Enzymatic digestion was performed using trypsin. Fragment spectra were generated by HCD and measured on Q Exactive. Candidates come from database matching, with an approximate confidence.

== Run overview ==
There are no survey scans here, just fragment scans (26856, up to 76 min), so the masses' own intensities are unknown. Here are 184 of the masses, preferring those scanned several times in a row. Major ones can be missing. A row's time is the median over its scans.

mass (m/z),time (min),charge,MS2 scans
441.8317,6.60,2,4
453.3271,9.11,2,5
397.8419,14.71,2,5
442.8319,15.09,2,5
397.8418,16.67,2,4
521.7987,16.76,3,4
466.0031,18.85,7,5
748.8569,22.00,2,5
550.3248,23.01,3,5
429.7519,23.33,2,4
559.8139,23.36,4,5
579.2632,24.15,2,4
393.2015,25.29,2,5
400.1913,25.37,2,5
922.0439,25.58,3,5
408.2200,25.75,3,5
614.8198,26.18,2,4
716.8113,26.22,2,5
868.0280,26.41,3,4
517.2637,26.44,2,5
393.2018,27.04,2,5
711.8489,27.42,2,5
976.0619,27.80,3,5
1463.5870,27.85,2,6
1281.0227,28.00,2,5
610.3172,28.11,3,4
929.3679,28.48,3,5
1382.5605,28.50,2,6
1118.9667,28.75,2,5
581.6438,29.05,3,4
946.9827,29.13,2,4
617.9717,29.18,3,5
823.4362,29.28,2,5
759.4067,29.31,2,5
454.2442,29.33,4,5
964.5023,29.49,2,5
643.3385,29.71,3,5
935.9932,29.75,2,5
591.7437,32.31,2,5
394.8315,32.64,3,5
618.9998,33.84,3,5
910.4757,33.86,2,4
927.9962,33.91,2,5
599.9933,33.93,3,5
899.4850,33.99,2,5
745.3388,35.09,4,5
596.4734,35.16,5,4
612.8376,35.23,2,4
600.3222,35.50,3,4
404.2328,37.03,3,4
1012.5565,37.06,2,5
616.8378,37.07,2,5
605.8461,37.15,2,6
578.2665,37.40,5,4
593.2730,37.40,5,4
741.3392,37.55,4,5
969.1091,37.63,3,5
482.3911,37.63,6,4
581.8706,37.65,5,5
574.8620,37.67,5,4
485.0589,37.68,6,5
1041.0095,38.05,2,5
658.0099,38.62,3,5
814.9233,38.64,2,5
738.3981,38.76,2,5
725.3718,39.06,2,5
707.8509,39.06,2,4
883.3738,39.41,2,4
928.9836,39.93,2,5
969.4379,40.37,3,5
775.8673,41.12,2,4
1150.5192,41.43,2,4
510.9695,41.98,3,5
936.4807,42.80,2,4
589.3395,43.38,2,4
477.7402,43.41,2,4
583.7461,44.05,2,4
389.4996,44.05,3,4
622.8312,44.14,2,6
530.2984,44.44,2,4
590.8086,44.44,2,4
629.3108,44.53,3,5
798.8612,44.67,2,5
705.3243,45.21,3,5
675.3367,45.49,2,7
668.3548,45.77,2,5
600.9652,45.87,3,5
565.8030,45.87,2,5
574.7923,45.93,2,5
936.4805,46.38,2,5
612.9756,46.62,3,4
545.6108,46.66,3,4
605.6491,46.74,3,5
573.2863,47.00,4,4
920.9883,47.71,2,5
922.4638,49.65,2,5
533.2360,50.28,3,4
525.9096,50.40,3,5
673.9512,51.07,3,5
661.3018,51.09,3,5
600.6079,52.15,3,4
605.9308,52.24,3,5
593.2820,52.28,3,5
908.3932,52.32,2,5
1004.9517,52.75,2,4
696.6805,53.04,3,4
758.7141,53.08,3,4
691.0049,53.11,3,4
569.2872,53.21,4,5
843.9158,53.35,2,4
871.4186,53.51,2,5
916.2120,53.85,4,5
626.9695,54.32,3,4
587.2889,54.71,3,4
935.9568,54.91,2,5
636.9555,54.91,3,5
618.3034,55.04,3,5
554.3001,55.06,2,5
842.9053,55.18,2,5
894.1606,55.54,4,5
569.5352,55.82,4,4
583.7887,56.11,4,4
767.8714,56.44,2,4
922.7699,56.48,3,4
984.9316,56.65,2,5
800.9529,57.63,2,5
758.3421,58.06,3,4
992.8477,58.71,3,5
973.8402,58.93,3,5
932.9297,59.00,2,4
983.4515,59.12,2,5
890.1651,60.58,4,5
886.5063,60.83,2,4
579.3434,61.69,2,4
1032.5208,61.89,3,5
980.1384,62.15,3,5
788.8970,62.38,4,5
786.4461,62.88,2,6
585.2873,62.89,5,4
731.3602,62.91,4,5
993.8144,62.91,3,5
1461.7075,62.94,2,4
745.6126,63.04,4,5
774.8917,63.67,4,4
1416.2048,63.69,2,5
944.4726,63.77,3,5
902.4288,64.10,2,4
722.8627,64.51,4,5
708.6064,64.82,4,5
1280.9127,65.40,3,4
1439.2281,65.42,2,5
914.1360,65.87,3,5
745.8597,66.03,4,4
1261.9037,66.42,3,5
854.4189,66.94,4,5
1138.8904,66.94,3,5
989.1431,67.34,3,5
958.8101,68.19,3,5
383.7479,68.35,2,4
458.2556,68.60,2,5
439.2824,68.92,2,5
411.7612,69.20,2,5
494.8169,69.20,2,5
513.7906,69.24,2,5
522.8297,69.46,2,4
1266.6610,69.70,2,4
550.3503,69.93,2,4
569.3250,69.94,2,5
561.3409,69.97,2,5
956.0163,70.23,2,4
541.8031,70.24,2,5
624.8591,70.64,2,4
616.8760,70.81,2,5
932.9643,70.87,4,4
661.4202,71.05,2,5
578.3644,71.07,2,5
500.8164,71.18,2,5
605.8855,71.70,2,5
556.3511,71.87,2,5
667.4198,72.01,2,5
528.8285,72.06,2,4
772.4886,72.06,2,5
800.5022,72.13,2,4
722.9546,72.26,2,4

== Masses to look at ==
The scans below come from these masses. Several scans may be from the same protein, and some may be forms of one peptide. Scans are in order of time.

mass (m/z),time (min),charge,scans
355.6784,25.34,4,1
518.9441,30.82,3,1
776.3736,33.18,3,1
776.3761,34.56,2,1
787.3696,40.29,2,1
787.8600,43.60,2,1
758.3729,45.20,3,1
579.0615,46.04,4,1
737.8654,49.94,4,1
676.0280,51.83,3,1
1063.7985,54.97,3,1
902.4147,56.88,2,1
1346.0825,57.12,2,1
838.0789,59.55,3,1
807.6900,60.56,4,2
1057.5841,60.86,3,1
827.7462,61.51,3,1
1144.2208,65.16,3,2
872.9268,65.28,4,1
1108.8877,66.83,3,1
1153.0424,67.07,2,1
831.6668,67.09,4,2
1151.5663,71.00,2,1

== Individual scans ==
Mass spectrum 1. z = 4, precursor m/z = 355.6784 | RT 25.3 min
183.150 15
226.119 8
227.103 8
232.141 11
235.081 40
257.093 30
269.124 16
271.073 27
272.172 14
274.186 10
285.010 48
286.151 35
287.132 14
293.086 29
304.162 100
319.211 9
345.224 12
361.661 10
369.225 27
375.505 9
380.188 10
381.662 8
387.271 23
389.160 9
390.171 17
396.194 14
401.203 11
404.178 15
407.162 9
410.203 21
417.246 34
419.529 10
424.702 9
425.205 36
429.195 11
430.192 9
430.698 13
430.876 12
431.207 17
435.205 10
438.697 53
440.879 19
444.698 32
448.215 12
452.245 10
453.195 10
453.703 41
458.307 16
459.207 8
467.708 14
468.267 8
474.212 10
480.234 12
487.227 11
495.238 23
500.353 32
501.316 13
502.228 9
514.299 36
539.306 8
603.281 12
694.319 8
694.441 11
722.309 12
Fragment matches:
| m/z | ion |
|---|---|
| 286.151 | y2-H2O |
| 287.132 | y2-NH3 |
| 304.162 | y2 |
| 361.661 | b6^2+ |
| 417.246 | y3 |
| 440.879 | y11^3+ |
| 444.698 | b8-H2O^2+ |
| 453.703 | b8^2+ |
| 474.212 | y8-NH3^2+ |
| 502.228 | b9^2+ |
| 514.299 | y4 |
| 694.319 | a6 |
| 722.309 | b6 |
Best candidate: VNNKDLPSPIER with a calcium ion in place of two protons (+37.947 Da) (unlocalised), toss-up

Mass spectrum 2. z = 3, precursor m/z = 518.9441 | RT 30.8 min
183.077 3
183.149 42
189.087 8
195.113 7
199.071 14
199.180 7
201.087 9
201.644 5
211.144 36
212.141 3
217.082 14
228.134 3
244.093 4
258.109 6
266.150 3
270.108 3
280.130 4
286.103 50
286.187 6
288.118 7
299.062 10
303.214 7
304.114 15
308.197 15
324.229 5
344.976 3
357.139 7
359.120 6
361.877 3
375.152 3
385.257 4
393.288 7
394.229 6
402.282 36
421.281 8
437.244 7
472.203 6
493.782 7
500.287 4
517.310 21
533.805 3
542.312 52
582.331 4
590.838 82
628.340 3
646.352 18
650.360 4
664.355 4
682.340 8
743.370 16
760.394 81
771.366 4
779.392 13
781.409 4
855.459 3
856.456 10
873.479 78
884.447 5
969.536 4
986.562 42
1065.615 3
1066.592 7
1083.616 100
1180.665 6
Fragment matches:
| m/z | ion |
|---|---|
| 183.149 | internal-IP-CO |
| 199.180 | a2 |
| 211.144 | internal-IP |
| 324.229 | internal-IIP |
| 437.244 | b7^2+ |
| 493.782 | b8^2+ |
| 542.312 | b9^2+ |
| 743.370 | b6-NH3 |
| 760.394 | b6 |
| 855.459 | b7-H2O |
| 856.456 | b7-NH3 |
| 873.479 | b7 |
| 969.536 | b8-NH3 |
| 986.562 | b8 |
| 1065.615 | b9-H2O |
| 1066.592 | b9-NH3 |
| 1083.616 | b9 |
Best candidate: IIM[Oxidation]KEEIIPC[Carbamidomethyl]HR, likely

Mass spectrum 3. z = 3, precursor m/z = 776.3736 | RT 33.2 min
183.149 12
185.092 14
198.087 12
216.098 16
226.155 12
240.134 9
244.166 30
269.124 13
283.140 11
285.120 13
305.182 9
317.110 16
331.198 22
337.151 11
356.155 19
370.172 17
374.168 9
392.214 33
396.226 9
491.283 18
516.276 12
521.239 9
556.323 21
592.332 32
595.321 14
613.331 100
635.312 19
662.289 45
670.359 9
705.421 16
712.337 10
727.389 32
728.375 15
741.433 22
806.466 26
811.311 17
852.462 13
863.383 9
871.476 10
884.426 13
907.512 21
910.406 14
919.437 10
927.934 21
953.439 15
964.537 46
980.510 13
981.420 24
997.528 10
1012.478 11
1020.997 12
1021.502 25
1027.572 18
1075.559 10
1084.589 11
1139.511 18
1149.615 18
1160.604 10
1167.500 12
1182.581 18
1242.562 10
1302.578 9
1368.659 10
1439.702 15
Fragment matches:
| m/z | ion |
|---|---|
| 226.155 | y2-H2O |
| 244.166 | y2 |
| 269.124 | b3-H2O |
| 283.140 | internal-PGQ |
| 331.198 | y3 |
| 356.155 | b4-H2O |
| 370.172 | internal-PGQS |
| 374.168 | b4 |
| 516.276 | y5 |
| 595.321 | y6-H2O |
| 613.331 | y6 |
| 741.433 | y7 |
| 811.311 | b8 |
| 852.462 | y8-NH3 |
| 884.426 | y15^2+ |
| 910.406 | b9 |
| 919.437 | y16-NH3^2+ |
| 927.934 | y16^2+ |
| 980.510 | y9-NH3 |
| 981.420 | b10 |
| 997.528 | y9 |
| 1012.478 | y18-NH3^2+ |
| 1020.997 | y18^2+ |
| 1021.502 | y18^2+ 13C |
| 1139.511 | a11 |
| 1160.604 | y10 |
| 1167.500 | b11 |
Best candidate: ASQSVSNDVAWYQQKPGQSPK with a sodium ion in place of a proton (+21.982 Da) (unlocalised), very likely

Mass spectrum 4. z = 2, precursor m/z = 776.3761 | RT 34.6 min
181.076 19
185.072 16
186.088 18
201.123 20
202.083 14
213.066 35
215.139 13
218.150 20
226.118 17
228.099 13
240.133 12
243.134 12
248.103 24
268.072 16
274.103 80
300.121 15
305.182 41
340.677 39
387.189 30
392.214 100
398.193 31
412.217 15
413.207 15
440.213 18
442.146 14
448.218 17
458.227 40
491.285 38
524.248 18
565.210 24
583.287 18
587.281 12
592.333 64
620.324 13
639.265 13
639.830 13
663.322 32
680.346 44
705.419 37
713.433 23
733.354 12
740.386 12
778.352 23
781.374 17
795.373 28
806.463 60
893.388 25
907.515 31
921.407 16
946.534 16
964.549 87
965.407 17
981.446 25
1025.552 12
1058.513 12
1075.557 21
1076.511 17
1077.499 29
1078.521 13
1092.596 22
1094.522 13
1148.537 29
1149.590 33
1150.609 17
Fragment matches:
| m/z | ion |
|---|---|
| 274.103 | b3 |
| 387.189 | b4 |
| 440.213 | b5-H2O |
| 458.227 | b5 |
| 583.287 | y10^2+ |
| 639.830 | y11^2+ |
| 663.322 | y5-NH3 |
| 680.346 | y5 |
| 778.352 | y6-NH3 |
| 795.373 | y6 |
| 893.388 | y7-NH3 |
| 981.446 | y8 |
| 1076.511 | y9-H2O |
| 1077.499 | y9-NH3 |
| 1094.522 | y9 |
| 1148.537 | y10-NH3 |
Best candidate: SGELAIADDYGRER, very likely

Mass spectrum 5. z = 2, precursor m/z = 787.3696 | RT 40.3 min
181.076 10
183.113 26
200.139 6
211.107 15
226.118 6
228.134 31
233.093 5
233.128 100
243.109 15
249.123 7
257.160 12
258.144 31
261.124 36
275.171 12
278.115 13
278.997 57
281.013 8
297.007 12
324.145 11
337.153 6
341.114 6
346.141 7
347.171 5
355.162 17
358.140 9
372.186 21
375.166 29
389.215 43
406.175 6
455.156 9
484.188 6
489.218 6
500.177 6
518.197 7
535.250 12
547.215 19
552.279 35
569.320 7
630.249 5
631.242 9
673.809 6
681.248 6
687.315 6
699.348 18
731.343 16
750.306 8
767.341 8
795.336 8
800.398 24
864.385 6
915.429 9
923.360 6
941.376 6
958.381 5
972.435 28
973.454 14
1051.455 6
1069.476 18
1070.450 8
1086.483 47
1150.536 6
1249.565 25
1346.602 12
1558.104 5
Fragment matches:
| m/z | ion |
|---|---|
| 200.139 | a2 |
| 211.107 | b2-NH3 |
| 228.134 | b2 |
| 257.160 | y2-H2O |
| 258.144 | y2-NH3 |
| 275.171 | y2 |
| 372.186 | y3-NH3 |
| 375.166 | internal-NPY |
| 389.215 | y3 |
| 406.175 | internal-YNQ |
| 535.250 | y4-NH3 |
| 547.215 | internal-PYNGD |
| 552.279 | y4 |
| 673.809 | y11^2+ |
| 699.348 | y5 |
| 800.398 | y6 |
| 915.429 | y7 |
| 972.435 | y8 |
| 1069.476 | y9-NH3 |
| 1086.483 | y9 |
| 1249.565 | y10 |
| 1346.602 | y11 |
Best candidate: INPYNGDTFYNQK, near certain

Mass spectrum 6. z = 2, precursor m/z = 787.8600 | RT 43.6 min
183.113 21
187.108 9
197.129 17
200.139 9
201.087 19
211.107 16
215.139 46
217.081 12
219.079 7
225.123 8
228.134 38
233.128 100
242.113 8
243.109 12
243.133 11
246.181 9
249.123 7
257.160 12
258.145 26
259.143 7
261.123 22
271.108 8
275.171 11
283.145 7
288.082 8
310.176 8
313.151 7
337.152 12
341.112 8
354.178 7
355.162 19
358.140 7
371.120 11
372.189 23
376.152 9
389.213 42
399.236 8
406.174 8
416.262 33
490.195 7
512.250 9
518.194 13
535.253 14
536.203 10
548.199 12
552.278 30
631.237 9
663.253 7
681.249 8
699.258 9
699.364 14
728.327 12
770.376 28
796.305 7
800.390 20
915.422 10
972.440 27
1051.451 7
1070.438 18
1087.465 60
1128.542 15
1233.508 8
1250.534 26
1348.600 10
Against scan 5, the neutral mass is about 0.98 Da heavier. The peaks in common include that scan's b2, y2, y3, y4, y6, y7 and y8. Moved by the same mass: that scan's y9 to 1087.465, y10 to 1250.534.
Fragment matches:
| m/z | ion |
|---|---|
| 200.139 | a2 |
| 211.107 | b2-NH3 |
| 228.134 | b2 |
| 257.160 | y2-H2O |
| 258.145 | y2-NH3 |
| 275.171 | y2 |
| 288.082 | internal-N[Deamidated]GD |
| 372.189 | y3-NH3 |
| 376.152 | internal-PYN[Deamidated] |
| 389.213 | y3 |
| 406.174 | internal-YNQ |
| 490.195 | internal-NPYN[Deamidated] |
| 535.253 | y4-NH3 |
| 548.199 | internal-PYN[Deamidated]GD |
| 552.278 | y4 |
| 800.390 | y6 |
| 915.422 | y7 |
| 972.440 | y8 |
| 1070.438 | y9-NH3 |
| 1087.465 | y9 |
| 1233.508 | y10-NH3 |
| 1250.534 | y10 |
Best candidate: INPYN[Deamidated]GDTFYNQK, near certain

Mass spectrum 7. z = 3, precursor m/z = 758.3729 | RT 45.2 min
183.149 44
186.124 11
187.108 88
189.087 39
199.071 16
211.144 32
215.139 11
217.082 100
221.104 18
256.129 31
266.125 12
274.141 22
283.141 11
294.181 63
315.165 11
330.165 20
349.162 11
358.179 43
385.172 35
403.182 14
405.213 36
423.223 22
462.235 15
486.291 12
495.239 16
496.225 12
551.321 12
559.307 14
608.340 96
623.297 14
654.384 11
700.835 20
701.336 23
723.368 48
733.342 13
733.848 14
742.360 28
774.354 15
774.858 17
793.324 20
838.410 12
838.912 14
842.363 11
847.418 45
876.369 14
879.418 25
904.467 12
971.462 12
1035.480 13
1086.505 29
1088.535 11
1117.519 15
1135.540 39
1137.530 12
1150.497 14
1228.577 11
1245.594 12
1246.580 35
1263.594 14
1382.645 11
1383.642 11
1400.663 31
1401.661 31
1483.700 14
Fragment matches:
| m/z | ion |
|---|---|
| 330.165 | b3 |
| 1035.480 | y18^2+ |
| 1135.540 | precursor^2+ |
| 1228.577 | y11 |
Best candidate: SLEWIGEINPYNGGTSYNQK isolated at M+3, long shot

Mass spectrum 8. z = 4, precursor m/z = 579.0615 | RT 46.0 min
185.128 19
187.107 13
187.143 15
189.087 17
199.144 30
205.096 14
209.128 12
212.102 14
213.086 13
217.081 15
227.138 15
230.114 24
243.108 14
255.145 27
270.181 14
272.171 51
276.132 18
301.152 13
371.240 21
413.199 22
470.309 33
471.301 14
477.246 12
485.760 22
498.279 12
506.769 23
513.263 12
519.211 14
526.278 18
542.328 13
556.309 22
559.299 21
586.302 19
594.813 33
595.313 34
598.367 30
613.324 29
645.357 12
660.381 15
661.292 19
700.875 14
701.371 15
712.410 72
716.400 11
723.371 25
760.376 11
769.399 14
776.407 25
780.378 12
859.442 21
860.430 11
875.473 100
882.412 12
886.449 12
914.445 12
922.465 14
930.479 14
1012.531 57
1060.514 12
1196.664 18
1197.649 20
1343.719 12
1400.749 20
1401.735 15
Fragment matches:
| m/z | ion |
|---|---|
| 185.128 | internal-LA |
| 199.144 | internal-VV |
| 205.096 | internal-GF |
| 212.102 | internal-GAT-H2O |
| 230.114 | internal-GAT |
| 243.108 | internal-NQ |
| 255.145 | y2-NH3 |
| 272.171 | y2 |
| 371.240 | y3 |
| 470.309 | y4 |
| 477.246 | b10-NH3^2+ |
| 485.760 | b10^2+ |
| 506.769 | y8^2+ |
| 542.328 | b6 |
| 559.299 | b11^2+ |
| 586.302 | b12-NH3^2+ |
| 594.813 | b12^2+ |
| 595.313 | b12^2+ 13C |
| 598.367 | y5 |
| 700.875 | y12^2+ |
| 701.371 | y12^2+ 13C |
| 712.410 | y6 |
| 769.399 | y13^2+ |
| 875.473 | y7 |
| 886.449 | y15^2+ |
| 922.465 | b17^2+ |
| 1012.531 | y8 |
| 1196.664 | y10 |
| 1343.719 | y11 |
| 1400.749 | y12 |
Best candidate: KGATLAFSHGFAIHYNQVVPR, near certain

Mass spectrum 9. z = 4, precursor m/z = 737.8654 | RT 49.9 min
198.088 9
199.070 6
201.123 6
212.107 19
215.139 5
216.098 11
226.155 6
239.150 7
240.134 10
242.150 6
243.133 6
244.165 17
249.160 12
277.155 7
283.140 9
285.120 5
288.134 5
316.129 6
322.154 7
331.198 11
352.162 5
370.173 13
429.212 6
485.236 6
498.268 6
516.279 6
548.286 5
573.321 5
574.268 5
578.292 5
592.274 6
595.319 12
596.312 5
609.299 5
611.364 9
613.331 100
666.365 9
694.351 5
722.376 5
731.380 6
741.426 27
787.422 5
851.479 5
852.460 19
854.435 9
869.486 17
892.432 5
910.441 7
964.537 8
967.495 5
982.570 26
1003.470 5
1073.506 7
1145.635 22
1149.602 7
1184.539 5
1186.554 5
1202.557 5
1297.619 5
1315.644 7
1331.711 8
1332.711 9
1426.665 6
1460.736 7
Fragment matches:
| m/z | ion |
|---|---|
| 198.088 | internal-SQ-H2O |
| 201.123 | internal-SI |
| 215.139 | internal-LE-CO |
| 216.098 | internal-SQ |
| 226.155 | y2-H2O |
| 242.150 | internal-LQ |
| 243.133 | internal-LE |
| 244.165 | y2 |
| 249.160 | internal-YL-CO |
| 277.155 | internal-YL |
| 283.140 | internal-PGQ |
| 285.120 | b3-H2O |
| 288.134 | internal-EW-CO |
| 316.129 | internal-EW |
| 331.198 | y3 |
| 370.173 | internal-PGQS |
| 429.212 | internal-LEW |
| 485.236 | b5-H2O |
| 498.268 | y5-H2O |
| 516.279 | y5 |
| 573.321 | y10^2+ |
| 592.274 | internal-YLEW |
| 595.319 | y6-H2O |
| 613.331 | y6 |
| 666.365 | y11^2+ |
| 694.351 | y24^4+ |
| 741.426 | y7 |
| 787.422 | y13^2+ |
| 851.479 | y8-H2O |
| 852.460 | y8-NH3 |
| 869.486 | y8 |
| 967.495 | y16-H2O^2+ |
| 982.570 | y9 |
| 1145.635 | y10 |
| 1331.711 | y11 |
| 1332.711 | y11 13C |
Best candidate: SSQSIVHSNGNTYLEWYLQKPGQSPK, very likely

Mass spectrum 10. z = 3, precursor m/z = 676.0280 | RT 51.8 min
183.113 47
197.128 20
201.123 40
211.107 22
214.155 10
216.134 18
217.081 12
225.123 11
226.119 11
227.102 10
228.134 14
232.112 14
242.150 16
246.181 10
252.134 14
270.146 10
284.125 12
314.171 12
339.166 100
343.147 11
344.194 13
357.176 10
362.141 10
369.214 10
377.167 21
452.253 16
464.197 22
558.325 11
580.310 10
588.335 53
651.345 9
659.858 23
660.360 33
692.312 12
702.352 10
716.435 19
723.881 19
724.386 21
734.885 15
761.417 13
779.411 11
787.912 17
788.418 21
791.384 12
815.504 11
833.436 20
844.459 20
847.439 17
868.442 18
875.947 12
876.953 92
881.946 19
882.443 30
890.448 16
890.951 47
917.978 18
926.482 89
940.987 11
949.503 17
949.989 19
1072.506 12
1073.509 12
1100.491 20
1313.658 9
Fragment matches:
| m/z | ion |
|---|---|
| 201.123 | a2 |
| 211.107 | b2-H2O |
| 226.119 | internal-PGA |
| 246.181 | y2 |
| 314.171 | internal-AEL |
| 339.166 | b3-H2O |
| 357.176 | b3 |
| 452.253 | b4-H2O |
| 558.325 | y6 |
| 580.310 | b5-H2O |
| 734.885 | b13^2+ |
| 847.439 | b16^2+ |
| 881.946 | b17-H2O^2+ |
| 882.443 | b17-NH3^2+ |
| 890.951 | b17^2+ |
Best candidate: Q[Deamidated]VQLQQSDAELVKPGASVK, long shot; else QVQ[Deamidated]LQQSDAELVKPGASVK, long shot; else QVQLQ[Deamidated]QSDAELVKPGASVK, long shot; else QVQLQQ[Deamidated]SDAELVKPGASVK, long shot
Localization is not certain.

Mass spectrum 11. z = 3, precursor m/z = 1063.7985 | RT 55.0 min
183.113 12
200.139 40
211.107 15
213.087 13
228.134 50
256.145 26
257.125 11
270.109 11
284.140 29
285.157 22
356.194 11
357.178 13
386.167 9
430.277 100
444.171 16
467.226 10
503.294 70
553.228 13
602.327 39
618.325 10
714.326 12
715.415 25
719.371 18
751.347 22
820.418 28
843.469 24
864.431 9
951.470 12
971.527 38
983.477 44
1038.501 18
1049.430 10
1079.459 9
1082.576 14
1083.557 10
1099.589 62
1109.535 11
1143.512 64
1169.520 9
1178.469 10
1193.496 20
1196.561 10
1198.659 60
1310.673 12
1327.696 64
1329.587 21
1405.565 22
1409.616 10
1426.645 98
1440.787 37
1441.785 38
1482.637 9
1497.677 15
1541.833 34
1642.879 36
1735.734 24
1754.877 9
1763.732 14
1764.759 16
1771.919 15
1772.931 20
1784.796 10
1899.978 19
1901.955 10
Fragment matches:
| m/z | ion |
|---|---|
| 200.139 | a2 |
| 211.107 | b2-NH3 |
| 228.134 | b2 |
| 270.109 | internal-PDG |
| 357.178 | b3 |
| 444.171 | internal-PWC[Carbamidomethyl] |
| 503.294 | y4 |
| 618.325 | y5 |
| 719.371 | y6 |
| 820.418 | y7 |
| 983.477 | y8 |
| 1079.459 | b8 |
| 1143.512 | y9 |
| 1193.496 | b9 |
| 1329.587 | y10 |
| 1409.616 | y11-NH3 |
| 1426.645 | y11 |
| 1497.677 | y12 |
| 1735.734 | a15 |
| 1763.732 | b15 |
| 1784.796 | y15 |
Best candidate: NLEENYC[Carbamidomethyl]RNPDGETAPWC[Carbamidomethyl]YTTDSQLR, near certain
Probable co-eluting peptide: VQGAETTLEVQQQLGDGVVR, 2+, precursor 1064.06. Ions: b3 285.157, b4 356.194, y4 430.277, y6 602.327, y7 715.415, y8 843.469, y9 971.527, y10 1099.589, y11 1198.659, y12 1327.696, y13 1440.787, y14 1541.833, y15 1642.879, y16 1771.919, y18 1899.978

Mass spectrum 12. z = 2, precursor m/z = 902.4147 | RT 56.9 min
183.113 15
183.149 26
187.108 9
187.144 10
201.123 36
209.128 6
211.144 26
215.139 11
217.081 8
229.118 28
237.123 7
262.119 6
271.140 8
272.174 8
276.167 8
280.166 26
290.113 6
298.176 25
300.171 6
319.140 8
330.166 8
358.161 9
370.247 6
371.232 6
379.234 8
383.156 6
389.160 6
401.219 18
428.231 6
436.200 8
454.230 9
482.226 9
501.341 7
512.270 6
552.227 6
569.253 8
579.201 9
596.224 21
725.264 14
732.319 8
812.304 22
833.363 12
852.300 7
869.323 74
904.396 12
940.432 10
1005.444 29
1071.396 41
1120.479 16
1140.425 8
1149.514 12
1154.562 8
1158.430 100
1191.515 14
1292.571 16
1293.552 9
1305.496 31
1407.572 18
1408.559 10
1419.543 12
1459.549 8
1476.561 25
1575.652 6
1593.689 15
Fragment matches:
| m/z | ion |
|---|---|
| 183.149 | a2 |
| 211.144 | b2 |
| 280.166 | b3-H2O |
| 298.176 | b3 |
| 379.234 | b4-H2O |
| 389.160 | y3-NH3 |
| 512.270 | b5 |
| 552.227 | y4-NH3 |
| 569.253 | y4 |
| 732.319 | y5 |
| 833.363 | y6 |
| 904.396 | y7 |
| 1005.444 | y8 |
| 1120.479 | y9 |
| 1191.515 | y10 |
| 1292.571 | y11 |
| 1407.572 | y12 |
| 1575.652 | y14-H2O |
| 1593.689 | y14 |
Best candidate: [Delta:H(2)C(2)]-IASVDTADTATYYC[Carbamidomethyl]AR, very likely

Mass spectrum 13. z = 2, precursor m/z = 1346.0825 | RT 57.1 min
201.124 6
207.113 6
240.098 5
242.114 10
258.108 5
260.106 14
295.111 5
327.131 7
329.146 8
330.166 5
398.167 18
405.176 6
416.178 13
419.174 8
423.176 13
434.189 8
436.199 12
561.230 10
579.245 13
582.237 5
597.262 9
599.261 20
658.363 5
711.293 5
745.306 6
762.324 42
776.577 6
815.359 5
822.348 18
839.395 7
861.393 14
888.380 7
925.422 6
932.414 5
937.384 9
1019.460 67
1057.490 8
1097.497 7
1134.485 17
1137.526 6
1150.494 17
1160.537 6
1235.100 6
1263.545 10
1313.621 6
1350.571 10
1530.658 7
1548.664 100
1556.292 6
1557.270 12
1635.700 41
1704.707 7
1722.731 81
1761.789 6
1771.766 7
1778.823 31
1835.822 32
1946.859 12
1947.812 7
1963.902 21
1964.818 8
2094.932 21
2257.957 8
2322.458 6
Fragment matches:
| m/z | ion |
|---|---|
| 201.124 | internal-LS |
| 260.106 | internal-MQ |
| 295.111 | internal-YM |
| 416.178 | b5-H2O |
| 419.174 | y3-NH3 |
| 434.189 | b5 |
| 436.199 | y3 |
| 579.245 | b6-H2O |
| 582.237 | y4-NH3 |
| 597.262 | b6 |
| 599.261 | y4 |
| 745.306 | y5-NH3 |
| 762.324 | y5 |
| 861.393 | y6 |
| 932.414 | y7 |
| 1019.460 | y8 |
| 1134.485 | y9 |
| 1263.545 | y10 |
| 1350.571 | y11 |
| 1530.658 | y13-H2O |
| 1548.664 | y13 |
| 1635.700 | y14 |
| 1704.707 | y15-H2O |
| 1722.731 | y15 |
| 1835.822 | y16 |
| 1946.859 | y17-NH3 |
| 1963.902 | y17 |
| 2094.932 | y18 |
| 2257.957 | y19 |
Best candidate: SSSTAYMQLSSPTSEDSAVYYC[Carbamidomethyl]TR, near certain

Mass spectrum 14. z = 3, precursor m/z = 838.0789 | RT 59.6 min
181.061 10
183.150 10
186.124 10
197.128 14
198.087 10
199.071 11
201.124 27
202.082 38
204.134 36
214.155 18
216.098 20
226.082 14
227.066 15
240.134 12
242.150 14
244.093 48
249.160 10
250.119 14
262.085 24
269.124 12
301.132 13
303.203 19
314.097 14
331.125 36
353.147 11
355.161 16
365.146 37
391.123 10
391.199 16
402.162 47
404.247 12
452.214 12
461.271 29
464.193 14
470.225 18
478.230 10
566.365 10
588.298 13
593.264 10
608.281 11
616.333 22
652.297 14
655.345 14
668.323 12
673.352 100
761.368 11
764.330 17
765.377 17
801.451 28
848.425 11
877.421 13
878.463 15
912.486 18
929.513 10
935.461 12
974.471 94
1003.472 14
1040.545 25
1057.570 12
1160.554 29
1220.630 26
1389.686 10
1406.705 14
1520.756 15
Fragment matches: -
Best candidate: unknown

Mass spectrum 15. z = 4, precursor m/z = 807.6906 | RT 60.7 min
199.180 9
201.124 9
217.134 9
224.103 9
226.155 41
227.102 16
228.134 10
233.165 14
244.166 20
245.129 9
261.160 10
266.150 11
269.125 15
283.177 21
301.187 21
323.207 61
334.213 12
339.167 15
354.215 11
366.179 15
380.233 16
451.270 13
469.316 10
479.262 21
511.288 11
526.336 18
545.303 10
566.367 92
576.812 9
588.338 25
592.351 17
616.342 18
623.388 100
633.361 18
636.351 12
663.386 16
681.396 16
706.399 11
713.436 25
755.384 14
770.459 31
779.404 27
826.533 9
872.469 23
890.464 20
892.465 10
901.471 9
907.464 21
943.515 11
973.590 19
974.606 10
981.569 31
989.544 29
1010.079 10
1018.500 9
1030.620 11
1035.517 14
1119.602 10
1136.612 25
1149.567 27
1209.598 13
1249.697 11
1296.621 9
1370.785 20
Fragment matches:
| m/z | ion |
|---|---|
| 226.155 | y2-H2O |
| 228.134 | internal-LGG |
| 244.166 | y2 |
| 269.125 | internal-PGN |
| 323.207 | internal-PPK |
| 339.167 | internal-PPGS |
| 366.179 | internal-PPGN |
| 380.233 | internal-PK[Carbamidomethyl]P |
| 469.316 | y4 |
| 479.262 | internal-PPGNI |
| 566.367 | y5 |
| 592.351 | internal-PPGNIL |
| 663.386 | b6-H2O |
| 681.396 | b6 |
| 713.436 | y6 |
| 973.590 | y8 |
| 981.569 | y19^2+ |
| 1370.785 | y13 |
Best candidate: IPK[Carbamidomethyl]PSTPPGSSC[Carbamidomethyl]PPGNILGGPSVFIFPPKPK, long shot; else [Carbamidomethyl]-IPKPSTPPGSSC[Carbamidomethyl]PPGNILGGPSVFIFPPKPK, long shot
Localization is not certain.

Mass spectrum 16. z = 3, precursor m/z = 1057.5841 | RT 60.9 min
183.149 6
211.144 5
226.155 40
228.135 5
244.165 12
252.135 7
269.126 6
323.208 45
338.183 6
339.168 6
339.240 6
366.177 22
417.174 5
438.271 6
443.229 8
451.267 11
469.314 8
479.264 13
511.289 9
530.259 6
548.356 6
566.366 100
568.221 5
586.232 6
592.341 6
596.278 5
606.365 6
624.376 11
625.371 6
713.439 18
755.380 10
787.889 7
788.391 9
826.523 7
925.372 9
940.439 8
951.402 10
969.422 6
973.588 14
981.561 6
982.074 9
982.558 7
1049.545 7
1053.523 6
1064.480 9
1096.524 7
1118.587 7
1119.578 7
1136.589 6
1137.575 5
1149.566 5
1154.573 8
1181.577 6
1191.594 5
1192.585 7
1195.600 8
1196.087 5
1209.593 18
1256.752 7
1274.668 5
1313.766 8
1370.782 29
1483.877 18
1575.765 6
Fragment matches:
| m/z | ion |
|---|---|
| 183.149 | a2 |
| 211.144 | b2 |
| 226.155 | y2-H2O |
| 228.135 | internal-NI |
| 244.165 | y2 |
| 252.135 | internal-PPG |
| 269.126 | internal-PGN |
| 323.208 | internal-PKP |
| 339.168 | internal-PPGS |
| 339.240 | b3 |
| 366.177 | internal-PPGN |
| 469.314 | y4 |
| 479.264 | internal-PPGNI |
| 511.289 | internal-PKPST |
| 566.366 | y5 |
| 586.232 | internal-PPGSSC[Carbamidomethyl] |
| 606.365 | b6-H2O |
| 624.376 | b6 |
| 713.439 | y6 |
| 787.889 | b16^2+ |
| 788.391 | b16^2+ 13C |
| 826.523 | y7 |
| 973.588 | y8 |
| 981.561 | y19^2+ |
| 1191.594 | b12-H2O |
| 1192.585 | b12-NH3 |
| 1209.593 | b12 |
| 1256.752 | y11 |
| 1313.766 | y12 |
| 1370.782 | y13 |
| 1483.877 | y14 |
Best candidate: IPKPSTPPGSSC[Carbamidomethyl]PPGNILGGPSVFIFPPKPK, very likely

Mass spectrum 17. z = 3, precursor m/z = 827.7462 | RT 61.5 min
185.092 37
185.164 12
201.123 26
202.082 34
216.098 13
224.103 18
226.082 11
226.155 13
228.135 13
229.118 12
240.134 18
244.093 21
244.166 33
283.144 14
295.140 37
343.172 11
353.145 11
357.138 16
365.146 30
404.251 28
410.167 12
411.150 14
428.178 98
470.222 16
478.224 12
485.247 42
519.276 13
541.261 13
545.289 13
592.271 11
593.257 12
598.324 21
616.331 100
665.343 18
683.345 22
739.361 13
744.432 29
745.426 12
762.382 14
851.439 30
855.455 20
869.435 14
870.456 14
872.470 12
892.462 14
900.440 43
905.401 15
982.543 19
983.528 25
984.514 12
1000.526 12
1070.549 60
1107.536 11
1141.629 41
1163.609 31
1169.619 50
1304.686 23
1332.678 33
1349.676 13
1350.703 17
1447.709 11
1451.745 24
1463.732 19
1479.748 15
Fragment matches:
| m/z | ion |
|---|---|
| 185.092 | b2 |
| 201.123 | internal-IS |
| 202.082 | internal-SN |
| 216.098 | internal-SQ |
| 226.155 | internal-KP |
| 228.135 | internal-LN |
| 229.118 | internal-DI |
| 244.093 | internal-QD |
| 295.140 | b3-H2O |
| 365.146 | internal-SNY |
| 404.251 | y4 |
| 410.167 | b4-H2O |
| 411.150 | b4-NH3 |
| 428.178 | b4 |
| 470.222 | internal-PDGTV |
| 519.276 | y5 |
| 541.261 | b5 |
| 598.324 | y6-H2O |
| 616.331 | y6 |
| 744.432 | y7 |
| 855.455 | y8-NH3 |
| 905.401 | b8 |
| 982.543 | y9-H2O |
| 983.528 | y9-NH3 |
| 1163.609 | y10 |
| 1332.678 | y11-NH3 |
| 1349.676 | y11 |
| 1463.732 | y12 |
Best candidate: [Delta:H(2)C(2)]-ASQDISNYLNWYQQKPDGTVK, very likely

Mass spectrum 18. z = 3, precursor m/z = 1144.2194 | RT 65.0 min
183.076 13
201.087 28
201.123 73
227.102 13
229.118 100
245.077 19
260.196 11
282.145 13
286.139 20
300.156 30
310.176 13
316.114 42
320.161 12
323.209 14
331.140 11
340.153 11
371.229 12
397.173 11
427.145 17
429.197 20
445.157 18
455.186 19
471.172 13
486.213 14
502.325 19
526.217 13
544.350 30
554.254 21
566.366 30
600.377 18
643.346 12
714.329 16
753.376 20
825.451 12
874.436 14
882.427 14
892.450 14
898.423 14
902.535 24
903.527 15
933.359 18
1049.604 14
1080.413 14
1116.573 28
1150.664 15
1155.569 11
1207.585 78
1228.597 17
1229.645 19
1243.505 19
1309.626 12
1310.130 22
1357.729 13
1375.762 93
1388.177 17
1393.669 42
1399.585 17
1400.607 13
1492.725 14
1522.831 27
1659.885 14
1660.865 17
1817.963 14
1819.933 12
Fragment matches:
| m/z | ion |
|---|---|
| 201.123 | a2 |
| 229.118 | b2 |
| 260.196 | y2 |
| 282.145 | b3-H2O |
| 286.139 | internal-DLG |
| 300.156 | b3 |
| 316.114 | internal-AED |
| 320.161 | internal-GVY |
| 371.229 | y3-H2O |
| 429.197 | b4 |
| 445.157 | internal-EAED |
| 502.325 | y4 |
| 526.217 | b5-H2O |
| 714.329 | b7 |
| 902.535 | y9 |
| 1049.604 | y10 |
| 1150.664 | y11 |
| 1309.626 | y22^2+ |
| 1310.130 | y22^2+ 13C |
| 1357.729 | y13-H2O |
| 1375.762 | y13 |
| 1492.725 | y26-H2O^2+ |
| 1522.831 | y14 |
| 1659.885 | y15 |
| 1817.963 | y17 |
Best candidate: VEAEDLGVYYC[Carbamidomethyl]WQGTHFPQTFGGGTKLEIK, very likely
Probable co-eluting peptide: ALGTPNNEVWPEVESLQDYK, 2+, precursor 1145.06. Ions: y2 310.176, y6 753.376, y7 882.427, y10 1207.585, y11 1393.669

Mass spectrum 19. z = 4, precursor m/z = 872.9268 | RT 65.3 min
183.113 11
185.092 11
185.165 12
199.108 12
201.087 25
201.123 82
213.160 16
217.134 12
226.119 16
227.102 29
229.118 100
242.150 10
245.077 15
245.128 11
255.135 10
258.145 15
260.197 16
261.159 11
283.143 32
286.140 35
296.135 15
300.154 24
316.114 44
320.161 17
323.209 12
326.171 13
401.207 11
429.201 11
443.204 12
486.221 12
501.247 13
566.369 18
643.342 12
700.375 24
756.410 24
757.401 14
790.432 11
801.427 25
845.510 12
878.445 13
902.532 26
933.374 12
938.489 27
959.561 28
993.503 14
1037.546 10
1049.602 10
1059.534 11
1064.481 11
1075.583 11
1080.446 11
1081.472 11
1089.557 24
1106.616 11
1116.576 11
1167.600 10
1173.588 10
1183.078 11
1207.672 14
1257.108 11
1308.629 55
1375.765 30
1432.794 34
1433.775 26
Fragment matches: -
Best candidate: unassigned

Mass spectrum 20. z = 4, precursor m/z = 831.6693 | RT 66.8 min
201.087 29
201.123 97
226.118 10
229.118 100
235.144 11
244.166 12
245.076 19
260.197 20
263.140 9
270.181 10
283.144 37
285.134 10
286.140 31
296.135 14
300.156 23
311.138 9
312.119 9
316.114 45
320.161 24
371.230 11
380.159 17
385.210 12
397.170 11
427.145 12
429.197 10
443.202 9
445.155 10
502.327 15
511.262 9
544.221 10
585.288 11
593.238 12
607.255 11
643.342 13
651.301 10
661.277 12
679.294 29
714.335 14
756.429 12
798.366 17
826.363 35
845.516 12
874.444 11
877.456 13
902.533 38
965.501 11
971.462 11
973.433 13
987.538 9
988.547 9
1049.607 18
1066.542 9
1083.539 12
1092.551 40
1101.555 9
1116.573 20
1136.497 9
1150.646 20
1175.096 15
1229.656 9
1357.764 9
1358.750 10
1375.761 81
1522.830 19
Fragment matches: -
Best candidate: no confident match

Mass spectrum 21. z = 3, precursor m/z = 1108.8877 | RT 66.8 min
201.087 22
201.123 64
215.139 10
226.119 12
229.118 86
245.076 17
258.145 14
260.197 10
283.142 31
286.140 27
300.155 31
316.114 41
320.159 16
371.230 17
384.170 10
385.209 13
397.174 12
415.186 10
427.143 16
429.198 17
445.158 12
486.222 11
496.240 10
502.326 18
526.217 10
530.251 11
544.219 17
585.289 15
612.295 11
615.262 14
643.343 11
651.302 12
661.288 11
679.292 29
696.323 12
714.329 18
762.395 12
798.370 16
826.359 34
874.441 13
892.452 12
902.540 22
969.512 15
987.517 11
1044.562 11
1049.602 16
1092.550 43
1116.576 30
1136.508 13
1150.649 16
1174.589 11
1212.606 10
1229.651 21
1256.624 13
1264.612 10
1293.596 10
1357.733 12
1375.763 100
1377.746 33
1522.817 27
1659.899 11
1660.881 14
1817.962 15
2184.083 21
Fragment matches: -
Best candidate: no peptide assigned

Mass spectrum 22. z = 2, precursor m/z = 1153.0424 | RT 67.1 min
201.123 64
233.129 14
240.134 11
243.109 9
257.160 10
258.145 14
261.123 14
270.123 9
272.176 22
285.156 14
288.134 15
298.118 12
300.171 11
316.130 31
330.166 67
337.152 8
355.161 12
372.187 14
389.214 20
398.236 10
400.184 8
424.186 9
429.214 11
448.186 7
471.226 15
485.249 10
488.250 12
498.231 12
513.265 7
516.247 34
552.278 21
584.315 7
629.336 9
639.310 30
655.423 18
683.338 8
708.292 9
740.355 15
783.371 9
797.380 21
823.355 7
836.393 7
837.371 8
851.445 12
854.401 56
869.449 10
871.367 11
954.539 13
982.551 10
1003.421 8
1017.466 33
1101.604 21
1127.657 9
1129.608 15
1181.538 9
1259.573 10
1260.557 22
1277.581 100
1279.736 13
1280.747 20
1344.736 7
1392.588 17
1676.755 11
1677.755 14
Fragment matches:
| m/z | ion |
|---|---|
| 201.123 | b2 |
| 233.129 | internal-PY-CO |
| 243.109 | internal-NQ |
| 257.160 | y2-H2O |
| 258.145 | y2-NH3 |
| 261.123 | internal-PY |
| 272.176 | internal-WI-CO |
| 285.156 | internal-IGN |
| 288.134 | internal-EW-CO |
| 298.118 | internal-EW-H2O |
| 300.171 | internal-WI |
| 316.130 | internal-EW |
| 330.166 | b3 |
| 372.187 | y3-NH3 |
| 389.214 | y3 |
| 400.184 | internal-GNID |
| 424.186 | internal-PYY |
| 429.214 | internal-LEW |
| 488.250 | a4 |
| 498.231 | b4-H2O |
| 516.247 | b4 |
| 552.278 | y4 |
| 629.336 | b5 |
| 639.310 | y5 |
| 740.355 | y6 |
| 783.371 | b7-NH3 |
| 797.380 | y7 |
| 836.393 | y8-H2O |
| 837.371 | y8-NH3 |
| 854.401 | y8 |
| 1017.466 | y9 |
| 1259.573 | y11-H2O |
| 1260.557 | y11-NH3 |
| 1277.581 | y11 |
| 1676.755 | y15 |
| 1677.755 | y15 13C |
Best candidate: SLEWIGNIDPYYGGTSYNQK, near certain

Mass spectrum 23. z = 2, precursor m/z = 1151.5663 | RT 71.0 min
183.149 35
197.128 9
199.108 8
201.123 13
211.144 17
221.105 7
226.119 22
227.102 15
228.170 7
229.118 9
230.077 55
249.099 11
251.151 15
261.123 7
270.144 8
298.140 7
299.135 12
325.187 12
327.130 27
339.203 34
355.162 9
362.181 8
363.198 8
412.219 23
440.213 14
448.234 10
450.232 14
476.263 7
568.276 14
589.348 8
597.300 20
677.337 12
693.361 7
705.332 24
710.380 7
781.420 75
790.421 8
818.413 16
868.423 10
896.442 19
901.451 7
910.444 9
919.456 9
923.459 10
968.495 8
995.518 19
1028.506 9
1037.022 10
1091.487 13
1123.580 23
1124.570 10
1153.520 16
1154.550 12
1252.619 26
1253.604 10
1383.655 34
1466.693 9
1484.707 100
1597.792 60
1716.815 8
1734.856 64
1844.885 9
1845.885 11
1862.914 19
Fragment matches:
| m/z | ion |
|---|---|
| 183.149 | internal-PI-CO |
| 211.144 | internal-PI |
| 230.077 | b2 |
| 251.151 | internal-HL |
| 299.135 | a3 |
| 325.187 | internal-NPI |
| 327.130 | b3 |
| 339.203 | internal-PIQ |
| 363.198 | y3 |
| 412.219 | a4 |
| 440.213 | b4 |
| 450.232 | y4 |
| 476.263 | internal-PIQH |
| 568.276 | b5 |
| 589.348 | internal-PIQHL |
| 597.300 | y5 |
| 677.337 | a6 |
| 693.361 | y6-NH3 |
| 705.332 | b6 |
| 710.380 | y6 |
| 781.420 | y7 |
| 790.421 | a7 |
| 818.413 | b7 |
| 896.442 | y8 |
| 901.451 | b8-H2O |
| 919.456 | b8 |
| 923.459 | y16-NH3^2+ |
| 995.518 | y9 |
| 1028.506 | y18-NH3^2+ |
| 1037.022 | y18^2+ |
| 1123.580 | y10 |
| 1252.619 | y11 |
| 1383.655 | y12 |
| 1466.693 | y13-H2O |
| 1484.707 | y13 |
| 1597.792 | y14 |
| 1716.815 | y15-H2O |
| 1734.856 | y15 |
| 1844.885 | y16-H2O |
| 1845.885 | y16-NH3 |
| 1862.914 | y16 |
Best candidate: DNPIQHLTMEQVDAIFSSTR, near certain

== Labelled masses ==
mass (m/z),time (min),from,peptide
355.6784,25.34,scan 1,"VNNKDLPSPIER, carrying a calcium ion in place of two protons (+37.947 Da) at an undetermined site (only a guess)"
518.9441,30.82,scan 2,IIM[Oxidation]KEEIIPC[Carbamidomethyl]HR (uncertain)
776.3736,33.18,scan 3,"ASQSVSNDVAWYQQKPGQSPK, carrying a sodium ion in place of a proton (+21.982 Da) at an undetermined site"
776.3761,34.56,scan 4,SGELAIADDYGRER
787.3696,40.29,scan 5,INPYNGDTFYNQK
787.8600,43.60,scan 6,INPYN[Deamidated]GDTFYNQK
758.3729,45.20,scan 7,SLEWIGEINPYNGGTSYNQK isolated at M+3 (only a guess)
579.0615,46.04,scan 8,KGATLAFSHGFAIHYNQVVPR
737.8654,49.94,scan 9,SSQSIVHSNGNTYLEWYLQKPGQSPK
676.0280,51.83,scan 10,Q[Deamidated]VQLQQSDAELVKPGASVK (only a guess)
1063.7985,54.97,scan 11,NLEENYC[Carbamidomethyl]RNPDGETAPWC[Carbamidomethyl]YTTDSQLR
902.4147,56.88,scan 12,[Delta:H(2)C(2)]-IASVDTADTATYYC[Carbamidomethyl]AR
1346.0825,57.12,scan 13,SSSTAYMQLSSPTSEDSAVYYC[Carbamidomethyl]TR
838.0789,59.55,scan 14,not assigned
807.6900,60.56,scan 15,IPK[Carbamidomethyl]PSTPPGSSC[Carbamidomethyl]PPGNILGGPSVFIFPPKPK (only a guess)
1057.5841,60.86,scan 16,IPKPSTPPGSSC[Carbamidomethyl]PPGNILGGPSVFIFPPKPK
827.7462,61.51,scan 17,[Delta:H(2)C(2)]-ASQDISNYLNWYQQKPDGTVK
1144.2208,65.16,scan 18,VEAEDLGVYYC[Carbamidomethyl]WQGTHFPQTFGGGTKLEIK
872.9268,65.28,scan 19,not assigned
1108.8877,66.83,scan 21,not assigned
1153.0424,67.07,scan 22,SLEWIGNIDPYYGGTSYNQK
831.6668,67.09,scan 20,not assigned
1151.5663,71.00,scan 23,DNPIQHLTMEQVDAIFSSTR